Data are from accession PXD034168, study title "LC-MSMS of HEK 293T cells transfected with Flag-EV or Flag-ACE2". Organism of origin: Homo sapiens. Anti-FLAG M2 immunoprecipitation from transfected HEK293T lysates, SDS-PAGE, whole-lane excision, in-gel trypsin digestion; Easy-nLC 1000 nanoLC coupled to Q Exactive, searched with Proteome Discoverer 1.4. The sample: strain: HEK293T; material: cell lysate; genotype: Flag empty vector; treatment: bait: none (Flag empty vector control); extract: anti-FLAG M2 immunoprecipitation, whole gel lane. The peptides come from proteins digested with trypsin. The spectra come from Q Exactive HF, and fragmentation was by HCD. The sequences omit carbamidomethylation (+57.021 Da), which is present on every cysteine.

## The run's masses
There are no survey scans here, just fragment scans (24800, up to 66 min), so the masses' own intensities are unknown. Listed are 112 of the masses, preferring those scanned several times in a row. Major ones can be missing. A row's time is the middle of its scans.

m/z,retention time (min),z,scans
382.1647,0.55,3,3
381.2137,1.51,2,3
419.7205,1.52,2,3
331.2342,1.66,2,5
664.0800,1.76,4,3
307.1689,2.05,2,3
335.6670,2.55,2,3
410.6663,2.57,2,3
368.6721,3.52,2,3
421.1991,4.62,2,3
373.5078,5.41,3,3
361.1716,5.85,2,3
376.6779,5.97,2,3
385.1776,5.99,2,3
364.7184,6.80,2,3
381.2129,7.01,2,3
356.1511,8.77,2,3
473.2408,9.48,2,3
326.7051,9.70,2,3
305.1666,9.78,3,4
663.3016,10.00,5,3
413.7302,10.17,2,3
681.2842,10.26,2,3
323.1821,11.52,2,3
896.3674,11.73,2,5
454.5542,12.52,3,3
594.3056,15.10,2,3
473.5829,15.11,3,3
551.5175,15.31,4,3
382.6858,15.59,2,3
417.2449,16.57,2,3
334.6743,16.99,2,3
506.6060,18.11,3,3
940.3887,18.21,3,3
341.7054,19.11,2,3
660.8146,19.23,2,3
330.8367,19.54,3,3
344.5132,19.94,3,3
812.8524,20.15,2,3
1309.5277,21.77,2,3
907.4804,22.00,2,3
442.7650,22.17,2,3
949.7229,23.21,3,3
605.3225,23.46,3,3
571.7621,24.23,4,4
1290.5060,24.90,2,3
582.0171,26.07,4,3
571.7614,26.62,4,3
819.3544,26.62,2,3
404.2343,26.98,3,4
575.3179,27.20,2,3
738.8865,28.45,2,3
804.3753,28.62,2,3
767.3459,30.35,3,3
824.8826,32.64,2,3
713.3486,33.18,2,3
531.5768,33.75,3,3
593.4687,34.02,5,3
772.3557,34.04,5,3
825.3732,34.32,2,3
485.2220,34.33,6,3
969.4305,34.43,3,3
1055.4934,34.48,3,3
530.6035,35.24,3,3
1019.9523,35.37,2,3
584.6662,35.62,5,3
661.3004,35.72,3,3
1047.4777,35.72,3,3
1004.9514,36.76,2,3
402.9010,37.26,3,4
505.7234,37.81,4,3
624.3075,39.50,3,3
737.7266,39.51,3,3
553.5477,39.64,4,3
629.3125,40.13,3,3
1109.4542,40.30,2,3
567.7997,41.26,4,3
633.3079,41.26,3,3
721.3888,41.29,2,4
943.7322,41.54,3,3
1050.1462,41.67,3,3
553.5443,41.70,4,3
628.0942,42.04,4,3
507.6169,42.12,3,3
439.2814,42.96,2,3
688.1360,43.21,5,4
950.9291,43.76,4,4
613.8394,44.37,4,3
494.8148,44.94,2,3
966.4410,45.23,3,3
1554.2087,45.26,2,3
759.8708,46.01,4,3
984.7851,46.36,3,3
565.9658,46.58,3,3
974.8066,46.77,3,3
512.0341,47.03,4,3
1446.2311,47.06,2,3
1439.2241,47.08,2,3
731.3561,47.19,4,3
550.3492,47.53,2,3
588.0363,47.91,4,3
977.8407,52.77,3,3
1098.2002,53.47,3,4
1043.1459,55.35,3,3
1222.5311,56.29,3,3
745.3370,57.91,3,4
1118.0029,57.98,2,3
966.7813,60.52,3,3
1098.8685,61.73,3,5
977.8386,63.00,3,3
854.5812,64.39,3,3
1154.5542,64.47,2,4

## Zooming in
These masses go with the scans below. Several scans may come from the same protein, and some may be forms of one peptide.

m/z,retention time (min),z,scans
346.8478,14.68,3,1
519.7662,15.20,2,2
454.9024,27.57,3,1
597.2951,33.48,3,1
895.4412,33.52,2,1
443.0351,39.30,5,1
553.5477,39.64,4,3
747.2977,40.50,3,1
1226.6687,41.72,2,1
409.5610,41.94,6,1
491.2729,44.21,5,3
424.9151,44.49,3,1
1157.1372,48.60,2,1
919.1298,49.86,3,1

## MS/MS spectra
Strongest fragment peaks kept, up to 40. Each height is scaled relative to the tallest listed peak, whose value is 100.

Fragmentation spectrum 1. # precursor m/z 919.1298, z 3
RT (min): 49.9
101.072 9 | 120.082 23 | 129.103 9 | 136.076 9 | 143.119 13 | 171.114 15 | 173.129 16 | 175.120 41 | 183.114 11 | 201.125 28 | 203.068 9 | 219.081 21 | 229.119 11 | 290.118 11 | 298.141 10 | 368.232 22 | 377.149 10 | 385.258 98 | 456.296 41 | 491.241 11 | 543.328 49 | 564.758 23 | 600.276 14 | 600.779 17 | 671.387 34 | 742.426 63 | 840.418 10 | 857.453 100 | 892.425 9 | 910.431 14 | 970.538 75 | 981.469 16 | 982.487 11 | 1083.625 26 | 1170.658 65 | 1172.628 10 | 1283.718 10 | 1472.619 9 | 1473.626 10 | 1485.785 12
Candidate sequences:
- VAGTW[Dioxidation]YSLAM[Oxidation]AASDISLLDAQSAPLR [likely, 80%]
- none of these [unlikely, 20%]
Protein: Beta-lactoglobulin (LGB, P02754, Bos taurus), a common contaminant, if the peptide is right
Fragment assignments: 175.12 [y1]; 385.26 [y3]; 456.30 [y4]; 543.33 [y5]; 671.39 [y6]; 742.43 [y7]; 857.45 [y8]; 970.54 [y9]; 1083.63 [y10]; 1170.66 [y11]; 1485.79 [y14]; 171.11 [b2]; 910.43 [b8]; 981.47 [b9]; 368.23 [y3-NH3]; 840.42 [y8-NH3]; 892.43 [b8-H2O]; 143.12 [a2]; 173.13 [int(SL-CO)]; 183.11 [int(SL-H2O)]; 201.13 [int(SL)]; 203.07 [int(SD)]; 219.08 [int(AM[Oxidation])]; 229.12 [int(DI)]; 290.12 [int(AM[Oxidation]A)]; 377.15 [int(GTW[Dioxidation])]; 101.07 [Q immonium]; 136.08 [Y immonium]

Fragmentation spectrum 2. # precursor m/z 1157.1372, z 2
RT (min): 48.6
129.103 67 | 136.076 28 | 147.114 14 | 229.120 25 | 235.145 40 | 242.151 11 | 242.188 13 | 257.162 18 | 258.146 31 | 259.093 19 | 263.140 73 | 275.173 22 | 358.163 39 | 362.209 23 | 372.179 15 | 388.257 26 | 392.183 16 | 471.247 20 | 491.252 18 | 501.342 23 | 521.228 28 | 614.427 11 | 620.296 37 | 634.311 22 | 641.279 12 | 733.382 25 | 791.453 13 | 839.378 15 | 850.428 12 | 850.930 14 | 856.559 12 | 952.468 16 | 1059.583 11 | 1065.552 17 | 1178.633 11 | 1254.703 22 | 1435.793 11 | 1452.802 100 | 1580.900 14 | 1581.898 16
Candidate sequences:
- VYVEELKPTPEGDLEILLQK [confident, 99%]
Protein: Beta-lactoglobulin (LGB, P02754, Bos taurus), a common contaminant
Fragment assignments: 147.11 [y1]; 275.17 [y2]; 388.26 [y3]; 501.34 [y4]; 614.43 [y5]; 856.56 [y7]; 1254.70 [y11]; 1452.80 [y13]; 1580.90 [y14]; 263.14 [b2]; 362.21 [b3]; 491.25 [b4]; 620.30 [b5]; 733.38 [b6]; 1059.58 [b9]; 850.43 [b15 2+]; 129.10 [y1-H2O]; 257.16 [y2-H2O]; 258.15 [y2-NH3]; 235.15 [a2]; 229.12 [int(VE)]; 242.15 [int(LQ)]; 242.19 [int(LK)]; 259.09 [int(EE)]; 358.16 [int(VEE)]; 372.18 [int(EEL)]; 392.18 [int(YVE)]; 471.25 [int(VEEL)]; 521.23 [int(YVEE)]; 641.28 [int(PEGDLE)]; 136.08 [Y immonium]; 850.93 [b15 2+ isotope]; 1581.90 [y14 isotope]

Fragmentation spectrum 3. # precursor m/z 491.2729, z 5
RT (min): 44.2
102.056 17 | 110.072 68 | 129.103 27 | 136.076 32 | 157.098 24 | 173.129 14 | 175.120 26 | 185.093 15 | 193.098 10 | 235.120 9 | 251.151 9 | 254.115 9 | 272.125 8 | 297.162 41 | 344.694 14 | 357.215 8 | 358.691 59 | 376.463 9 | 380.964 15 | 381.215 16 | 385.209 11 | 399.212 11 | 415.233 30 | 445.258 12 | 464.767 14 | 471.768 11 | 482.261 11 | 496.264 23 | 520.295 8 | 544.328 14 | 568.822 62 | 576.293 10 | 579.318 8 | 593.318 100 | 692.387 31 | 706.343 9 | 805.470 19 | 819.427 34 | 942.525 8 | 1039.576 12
Candidate sequences:
- IKLDGYELPSSLPPHLVPPSHR [probable, 90%]
Protein: EH domain-containing protein 4 (EHD4, Q9H223)
Fragment assignments: 175.12 [y1]; 399.21 [y3]; 496.26 [y4]; 593.32 [y5]; 297.16 [y5 2+]; 692.39 [y6]; 805.47 [y7]; 942.53 [y8]; 471.77 [y8 2+]; 1039.58 [y9]; 520.30 [y9 2+]; 568.82 [y10 2+]; 819.43 [b7]; 576.29 [y5-NH3]; 157.10 [int(PS-CO)]; 185.09 [int(PS)]; 235.12 [int(PH)]; 251.15 [int(HL)]; 254.12 [int(PSS-H2O)]; 272.13 [int(PSS)]; 357.22 [int(KLD)]; 381.22 [int(VPPS)]; 385.21 [int(LPSS)]; 445.26 [int(LPPH)]; 482.26 [int(PSSLP)]; 544.33 [int(PPHLV)]; 579.32 [int(PSSLPP)]; 102.06 [E immonium]; 110.07 [H immonium]; 136.08 [Y immonium]

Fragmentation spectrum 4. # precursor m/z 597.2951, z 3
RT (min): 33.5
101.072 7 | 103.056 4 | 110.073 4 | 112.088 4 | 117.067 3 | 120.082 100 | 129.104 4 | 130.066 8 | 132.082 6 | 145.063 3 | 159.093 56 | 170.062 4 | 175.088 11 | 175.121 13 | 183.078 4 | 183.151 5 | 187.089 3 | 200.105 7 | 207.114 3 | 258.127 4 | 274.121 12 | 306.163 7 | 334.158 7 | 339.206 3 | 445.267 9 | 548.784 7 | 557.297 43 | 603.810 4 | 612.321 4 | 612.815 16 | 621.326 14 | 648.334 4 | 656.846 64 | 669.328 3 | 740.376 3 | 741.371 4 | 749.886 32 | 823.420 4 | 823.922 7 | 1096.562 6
Candidate sequences:
- GSFWAQPLQNTDNRR [confident, 99%]
Protein: EH domain-containing protein 4 (EHD4, Q9H223)
Fragment assignments: 175.12 [y1]; 445.27 [y3]; 557.30 [y9 2+]; 621.33 [y10 2+]; 656.85 [y11 2+]; 749.89 [y12 2+]; 823.42 [y13 2+]; 145.06 [b2]; 1096.56 [y9-NH3]; 548.78 [y9-NH3 2+]; 612.32 [y10-H2O 2+]; 612.82 [y10-NH3 2+]; 648.33 [y11-NH3 2+]; 741.37 [y12-NH3 2+]; 274.12 [b3-H2O]; 117.07 [a2]; 200.11 [int(AQ)]; 258.13 [int(WA)]; 306.16 [int(FW-CO)]; 334.16 [int(FW)]; 339.21 [int(QPL)]; 669.33 [int(PLQNTD)]; 101.07 [Q immonium]; 112.09 [R-NH3 immonium]; 120.08 [F immonium]; 159.09 [W immonium]; 823.92 [y13 2+ isotope]

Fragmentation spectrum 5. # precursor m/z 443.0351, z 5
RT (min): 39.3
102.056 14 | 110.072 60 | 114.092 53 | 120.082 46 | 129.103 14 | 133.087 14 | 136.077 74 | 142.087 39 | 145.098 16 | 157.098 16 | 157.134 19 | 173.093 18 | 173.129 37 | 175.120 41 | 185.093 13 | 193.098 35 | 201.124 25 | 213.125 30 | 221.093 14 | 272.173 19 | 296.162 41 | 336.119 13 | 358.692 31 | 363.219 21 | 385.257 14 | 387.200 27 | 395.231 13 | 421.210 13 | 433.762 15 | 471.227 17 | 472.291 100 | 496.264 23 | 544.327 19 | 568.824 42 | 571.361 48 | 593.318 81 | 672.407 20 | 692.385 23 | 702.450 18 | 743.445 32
Compared with scan 3, this peptide measures about 241.19 Da lighter. Recurring here: that scan's y1, y4, y5, y6 and y10 2+.
Candidate sequences:
- LDGYELPSSLPPHLVPPSHR [probable, 90%]
Protein: EH domain-containing protein 4 (EHD4, Q9H223)
Fragment assignments: 175.12 [y1]; 496.26 [y4]; 593.32 [y5]; 692.39 [y6]; 568.82 [y10 2+]; 201.12 [a2]; 336.12 [int(DGY)]; 395.23 [int(SLPP)]; 544.33 [int(PPHLV)]; 102.06 [E immonium]; 110.07 [H immonium]; 136.08 [Y immonium]

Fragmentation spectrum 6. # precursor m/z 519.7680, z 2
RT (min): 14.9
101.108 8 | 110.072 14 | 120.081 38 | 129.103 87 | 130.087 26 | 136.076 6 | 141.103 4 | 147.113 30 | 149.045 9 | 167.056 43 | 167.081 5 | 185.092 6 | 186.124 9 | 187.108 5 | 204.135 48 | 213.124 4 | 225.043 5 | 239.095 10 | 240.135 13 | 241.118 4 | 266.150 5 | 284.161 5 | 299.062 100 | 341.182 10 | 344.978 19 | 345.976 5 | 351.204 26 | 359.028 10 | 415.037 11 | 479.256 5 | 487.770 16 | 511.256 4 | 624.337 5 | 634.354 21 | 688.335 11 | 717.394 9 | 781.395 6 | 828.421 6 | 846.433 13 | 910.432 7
Candidate sequences:
- KEM[Oxidation]PSVFGK [confident, 99%]
Protein: EH domain-containing protein 4 (EHD4, Q9H223) (or a close relative)
Fragment assignments: 147.11 [y1]; 204.14 [y2]; 351.20 [y3]; 634.35 [y6]; 781.40 [y7]; 910.43 [y8]; 688.34 [b6]; 129.10 [y1-H2O]; 130.09 [y1-NH3]; 186.12 [y2-H2O]; 187.11 [y2-NH3]; 717.39 [y7-CH4SO]; 846.43 [y8-CH4SO]; 240.14 [b2-H2O]; 241.12 [b2-NH3]; 341.18 [b3-CH4SO]; 624.34 [b6-CH4SO]; 101.11 [a1]; 487.77 [parent-CH4SO 2+]; 511.26 [parent-NH3 2+]; 266.15 [int(PSV-H2O)]; 284.16 [int(PSV)]; 120.08 [F immonium]

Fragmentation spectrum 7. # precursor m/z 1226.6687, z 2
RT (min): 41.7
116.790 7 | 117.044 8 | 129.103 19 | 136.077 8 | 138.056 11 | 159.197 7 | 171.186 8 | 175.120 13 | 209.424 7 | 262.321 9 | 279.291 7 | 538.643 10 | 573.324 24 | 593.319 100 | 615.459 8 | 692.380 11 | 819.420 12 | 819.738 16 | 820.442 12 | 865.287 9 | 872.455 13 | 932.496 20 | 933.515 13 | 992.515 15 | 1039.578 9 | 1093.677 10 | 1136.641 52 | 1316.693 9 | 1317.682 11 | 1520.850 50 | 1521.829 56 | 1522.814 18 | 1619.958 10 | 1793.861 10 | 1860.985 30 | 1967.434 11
The same neutral mass as scan 3, in a different charge state, but 2 min earlier. Shared peaks include scan 3's b7, y1, y5, y6 and y9.
Candidate sequences:
- IKLDGYELPSSLPPHLVPPSHR [probable, 90%]
Protein: EH domain-containing protein 4 (EHD4, Q9H223)
Fragment assignments: 175.12 [y1]; 593.32 [y5]; 692.38 [y6]; 1039.58 [y9]; 1136.64 [y10]; 1520.85 [y14]; 819.42 [b7]; 932.50 [b8]; 1316.69 [b12]; 872.46 [b16-NH3 2+]; 136.08 [Y immonium]

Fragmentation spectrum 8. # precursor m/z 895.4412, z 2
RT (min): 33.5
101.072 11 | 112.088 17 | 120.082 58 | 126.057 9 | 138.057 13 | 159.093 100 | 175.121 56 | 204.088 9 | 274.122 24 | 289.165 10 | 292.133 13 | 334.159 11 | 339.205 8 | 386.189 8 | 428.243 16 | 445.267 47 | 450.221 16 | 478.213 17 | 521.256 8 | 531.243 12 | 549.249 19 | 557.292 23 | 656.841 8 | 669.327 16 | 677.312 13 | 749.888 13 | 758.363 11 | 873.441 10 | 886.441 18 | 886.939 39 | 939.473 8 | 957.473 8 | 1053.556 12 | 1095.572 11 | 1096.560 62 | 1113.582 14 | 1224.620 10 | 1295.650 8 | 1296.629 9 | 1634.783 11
The same neutral mass as scan 4, in a different charge state and at about the same time. Shared peaks include that scan's y1, y3, y9 2+, y11 2+ and y12 2+.
Candidate sequences:
- GSFWAQPLQNTDNRR [probable, 90%]
Protein: EH domain-containing protein 4 (EHD4, Q9H223)
Fragment assignments: 175.12 [y1]; 445.27 [y3]; 1113.58 [y9]; 557.29 [y9 2+]; 656.84 [y11 2+]; 749.89 [y12 2+]; 292.13 [b3]; 478.21 [b4]; 549.25 [b5]; 677.31 [b6]; 428.24 [y3-NH3]; 758.36 [y6-NH3]; 1095.57 [y9-H2O]; 1096.56 [y9-NH3]; 1224.62 [y10-NH3]; 1295.65 [y11-NH3]; 274.12 [b3-H2O]; 531.24 [b5-H2O]; 450.22 [a4]; 521.26 [a5]; 886.44 [parent-H2O 2+]; 886.94 [parent-NH3 2+]; 334.16 [int(FW)]; 339.21 [int(QPL)]; 386.19 [int(WAQ)]; 669.33 [int(PLQNTD)]; 101.07 [Q immonium]; 112.09 [R-NH3 immonium]; 120.08 [F immonium]; 159.09 [W immonium]

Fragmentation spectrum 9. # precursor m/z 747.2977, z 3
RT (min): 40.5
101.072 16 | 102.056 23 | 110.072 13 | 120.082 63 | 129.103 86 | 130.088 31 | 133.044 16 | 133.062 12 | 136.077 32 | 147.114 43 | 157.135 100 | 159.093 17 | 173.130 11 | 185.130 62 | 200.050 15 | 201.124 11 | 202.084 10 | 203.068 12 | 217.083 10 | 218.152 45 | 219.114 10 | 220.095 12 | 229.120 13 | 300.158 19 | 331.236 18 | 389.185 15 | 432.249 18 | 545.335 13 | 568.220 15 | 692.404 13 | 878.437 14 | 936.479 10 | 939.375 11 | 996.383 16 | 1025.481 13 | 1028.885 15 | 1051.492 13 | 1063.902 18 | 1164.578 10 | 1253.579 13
Candidate sequences:
- LADCDCDGM[Oxidation]LDEEEFALAK, carrying a sodium ion in place of a proton (+21.982 Da) at an undetermined site [probable, 90%]
Protein: EH domain-containing protein 4 (EHD4, Q9H223)
Fragment assignments: 147.11 [y1]; 218.15 [y2]; 331.24 [y3]; 936.48 [y8]; 1051.49 [y9]; 1164.58 [y10]; 1063.90 [y18 2+]; 185.13 [b2]; 300.16 [b3]; 129.10 [y1-H2O]; 130.09 [y1-NH3]; 201.12 [y2-NH3]; 157.14 [a2]; 219.11 [int(FA)]; 229.12 [int(LD)]; 102.06 [E immonium]; 120.08 [F immonium]; 133.04 [C(cam) immonium]

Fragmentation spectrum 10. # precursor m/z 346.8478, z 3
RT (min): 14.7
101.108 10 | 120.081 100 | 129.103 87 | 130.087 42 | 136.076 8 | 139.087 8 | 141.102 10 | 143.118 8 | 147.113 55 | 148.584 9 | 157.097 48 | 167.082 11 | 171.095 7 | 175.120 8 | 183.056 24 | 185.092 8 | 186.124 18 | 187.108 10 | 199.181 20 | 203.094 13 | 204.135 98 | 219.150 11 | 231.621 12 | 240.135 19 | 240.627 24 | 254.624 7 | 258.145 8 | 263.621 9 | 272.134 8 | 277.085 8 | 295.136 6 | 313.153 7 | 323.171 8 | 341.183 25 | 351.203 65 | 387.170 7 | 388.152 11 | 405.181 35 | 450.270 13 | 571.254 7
Same neutral mass as scan 6, at another charge and at about the same time. Recurring here: scan 6's y1, y2 and y3.
Candidate sequences:
- KEM[Oxidation]PSVFGK [confident, 99%]
Protein: EH domain-containing protein 4 (EHD4, Q9H223) (or a close relative)
Fragment assignments: 147.11 [y1]; 204.14 [y2]; 351.20 [y3]; 450.27 [y4]; 258.15 [b2]; 405.18 [b3]; 203.09 [b3 2+]; 295.14 [b5 2+]; 129.10 [y1-H2O]; 130.09 [y1-NH3]; 186.12 [y2-H2O]; 187.11 [y2-NH3]; 240.14 [b2-H2O]; 341.18 [b3-CH4SO]; 387.17 [b3-H2O]; 388.15 [b3-NH3]; 571.25 [b5-H2O]; 101.11 [a1]; 157.10 [int(PS-CO)]; 167.08 [int(PS-H2O)]; 185.09 [int(PS)]; 277.09 [int(EM[Oxidation])]; 120.08 [F immonium]

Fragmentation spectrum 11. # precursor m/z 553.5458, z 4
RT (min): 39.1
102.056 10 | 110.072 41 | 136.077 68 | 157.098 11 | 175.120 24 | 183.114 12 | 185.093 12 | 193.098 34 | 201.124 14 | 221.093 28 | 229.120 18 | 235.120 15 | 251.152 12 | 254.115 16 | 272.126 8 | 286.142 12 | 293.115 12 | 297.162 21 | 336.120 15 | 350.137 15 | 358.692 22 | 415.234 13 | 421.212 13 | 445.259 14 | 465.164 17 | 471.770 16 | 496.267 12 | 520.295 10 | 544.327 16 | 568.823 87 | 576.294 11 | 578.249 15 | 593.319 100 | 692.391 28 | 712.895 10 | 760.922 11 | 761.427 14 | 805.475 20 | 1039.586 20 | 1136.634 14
The same neutral mass as scan 5, at another charge and at about the same time. Shared peaks include scan 5's y1, y4, y5, y6 and y10 2+.
Candidate sequences:
- LDGYELPSSLPPHLVPPSHR [confident, 99%]
Protein: EH domain-containing protein 4 (EHD4, Q9H223)
Fragment assignments: 175.12 [y1]; 496.27 [y4]; 593.32 [y5]; 297.16 [y5 2+]; 692.39 [y6]; 805.48 [y7]; 471.77 [y8 2+]; 1039.59 [y9]; 520.30 [y9 2+]; 1136.63 [y10]; 568.82 [y10 2+]; 760.92 [y14 2+]; 229.12 [b2]; 286.14 [b3]; 578.25 [b5]; 576.29 [y5-NH3]; 201.12 [a2]; 157.10 [int(PS-CO)]; 185.09 [int(PS)]; 193.10 [int(GY-CO)]; 221.09 [int(GY)]; 235.12 [int(PH)]; 251.15 [int(HL)]; 254.12 [int(PSS-H2O)]; 272.13 [int(PSS)]; 293.12 [int(YE)]; 336.12 [int(DGY)]; 350.14 [int(GYE)]; 445.26 [int(LPPH)]; 465.16 [int(DGYE)]; 544.33 [int(PPHLV)]; 102.06 [E immonium]; 110.07 [H immonium]; 136.08 [Y immonium]; 761.43 [y14 2+ isotope]

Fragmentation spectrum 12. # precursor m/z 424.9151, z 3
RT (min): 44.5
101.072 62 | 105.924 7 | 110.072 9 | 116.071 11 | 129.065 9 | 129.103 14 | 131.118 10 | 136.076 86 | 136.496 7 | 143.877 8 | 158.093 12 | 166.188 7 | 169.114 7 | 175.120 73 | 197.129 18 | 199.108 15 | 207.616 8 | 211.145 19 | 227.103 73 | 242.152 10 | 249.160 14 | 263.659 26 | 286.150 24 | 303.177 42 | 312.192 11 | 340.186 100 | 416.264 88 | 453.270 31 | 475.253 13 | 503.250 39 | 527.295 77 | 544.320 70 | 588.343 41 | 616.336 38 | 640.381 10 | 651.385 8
Candidate sequences:
- LPEIYIQLQR [confident, 98%]
Protein: EH domain-containing protein 4 (EHD4, Q9H223)
Fragment assignments: 175.12 [y1]; 303.18 [y2]; 416.26 [y3]; 544.32 [y4]; 211.15 [b2]; 340.19 [b3]; 453.27 [b4]; 616.34 [b5]; 158.09 [y1-NH3]; 286.15 [y2-NH3]; 527.30 [y4-NH3]; 640.38 [y5-NH3]; 312.19 [a3]; 588.34 [a5]; 199.11 [int(PE-CO)]; 227.10 [int(PE)]; 242.15 [int(IQ)]; 503.25 [int(PEIY)]; 101.07 [Q immonium]; 136.08 [Y immonium]

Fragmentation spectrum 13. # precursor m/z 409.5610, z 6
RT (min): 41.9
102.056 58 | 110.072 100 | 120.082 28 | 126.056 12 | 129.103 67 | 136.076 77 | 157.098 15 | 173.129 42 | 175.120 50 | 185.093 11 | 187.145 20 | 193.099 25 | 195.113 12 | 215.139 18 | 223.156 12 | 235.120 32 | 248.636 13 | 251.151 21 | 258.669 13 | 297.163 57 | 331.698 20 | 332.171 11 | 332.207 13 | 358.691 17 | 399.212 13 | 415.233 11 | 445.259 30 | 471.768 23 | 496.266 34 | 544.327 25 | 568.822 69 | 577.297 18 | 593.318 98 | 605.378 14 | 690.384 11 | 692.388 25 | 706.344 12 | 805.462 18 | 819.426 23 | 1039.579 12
Same neutral mass as scan 7, in a different charge state and at about the same time. The peaks in common include scan 7's b7, y1, y5, y6 and y9.
Candidate sequences:
- IKLDGYELPSSLPPHLVPPSHR [confident, 98%]
Protein: EH domain-containing protein 4 (EHD4, Q9H223)
Fragment assignments: 175.12 [y1]; 399.21 [y3]; 496.27 [y4]; 248.64 [y4 2+]; 593.32 [y5]; 297.16 [y5 2+]; 692.39 [y6]; 805.46 [y7]; 471.77 [y8 2+]; 1039.58 [y9]; 568.82 [y10 2+]; 690.38 [b6]; 819.43 [b7]; 157.10 [int(PS-CO)]; 185.09 [int(PS)]; 195.11 [int(PP)]; 223.16 [int(HL-CO)]; 235.12 [int(PH)]; 251.15 [int(HL)]; 332.17 [int(PPH)]; 445.26 [int(LPPH)]; 544.33 [int(PPHLV)]; 102.06 [E immonium]; 110.07 [H immonium]; 136.08 [Y immonium]

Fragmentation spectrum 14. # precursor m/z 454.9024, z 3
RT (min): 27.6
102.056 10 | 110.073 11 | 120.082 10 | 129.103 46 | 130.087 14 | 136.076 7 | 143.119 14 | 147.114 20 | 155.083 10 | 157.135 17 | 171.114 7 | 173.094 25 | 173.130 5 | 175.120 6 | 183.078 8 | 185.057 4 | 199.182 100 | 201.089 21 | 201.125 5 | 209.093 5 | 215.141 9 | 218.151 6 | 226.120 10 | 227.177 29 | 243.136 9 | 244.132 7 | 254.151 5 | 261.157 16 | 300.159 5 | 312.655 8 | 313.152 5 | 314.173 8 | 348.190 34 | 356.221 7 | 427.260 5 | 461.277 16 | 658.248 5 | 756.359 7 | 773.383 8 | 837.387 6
Candidate sequences:
- LIEAVDNM[Oxidation]LSNK [confident, 99%]
Protein: EH domain-containing protein 4 (EHD4, Q9H223)
Fragment assignments: 147.11 [y1]; 261.16 [y2]; 348.19 [y3]; 461.28 [y4]; 837.39 [y7]; 227.18 [b2]; 356.22 [b3]; 427.26 [b4]; 129.10 [y1-H2O]; 130.09 [y1-NH3]; 244.13 [y2-NH3]; 773.38 [y7-CH4SO]; 199.18 [a2]; 143.12 [int(AV-CO)]; 171.11 [int(AV)]; 173.09 [int(EA-CO)]; 173.13 [int(LS-CO)]; 183.08 [int(EA-H2O)]; 201.09 [int(EA)]; 201.13 [int(LS)]; 215.14 [int(IE-CO)]; 243.14 [int(IE)]; 300.16 [int(EAV)]; 314.17 [int(IEA)]; 102.06 [E immonium]

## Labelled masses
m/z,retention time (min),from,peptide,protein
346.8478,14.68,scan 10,KEM[Oxidation]PSVFGK,EHD4 (or a close relative)
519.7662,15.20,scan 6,KEM[Oxidation]PSVFGK,EHD4 (or a close relative)
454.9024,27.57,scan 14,LIEAVDNM[Oxidation]LSNK,EHD4
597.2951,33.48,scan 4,GSFWAQPLQNTDNRR,EHD4
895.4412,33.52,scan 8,GSFWAQPLQNTDNRR,EHD4
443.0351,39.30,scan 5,LDGYELPSSLPPHLVPPSHR,EHD4
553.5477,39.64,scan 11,LDGYELPSSLPPHLVPPSHR,EHD4
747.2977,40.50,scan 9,LADCDCDGM[Oxidation]LDEEEFALAK + a sodium ion in place of a proton (+21.982 Da) (site open),EHD4
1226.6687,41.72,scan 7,IKLDGYELPSSLPPHLVPPSHR,EHD4
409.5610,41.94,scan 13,IKLDGYELPSSLPPHLVPPSHR,EHD4
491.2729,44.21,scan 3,IKLDGYELPSSLPPHLVPPSHR,EHD4
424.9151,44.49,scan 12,LPEIYIQLQR,EHD4
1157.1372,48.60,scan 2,VYVEELKPTPEGDLEILLQK,"LGB of Bos taurus, a contaminant"
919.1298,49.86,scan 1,VAGTW[Dioxidation]YSLAM[Oxidation]AASDISLLDAQSAPLR (uncertain),"LGB of Bos taurus, a contaminant, if the peptide is right"

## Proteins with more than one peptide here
- Scans 3, 4, 5, 6, 7, 8, 9, 10, 11, 12, 13 and 14: 7 peptides of EH domain-containing protein 4 (EHD4, Q9H223). These scans cover residues 258-272, 319-327, 338-347, 381-392, 490-508 and 513-534 of its 541 residues. 1 of the peptides could also come from a close relative.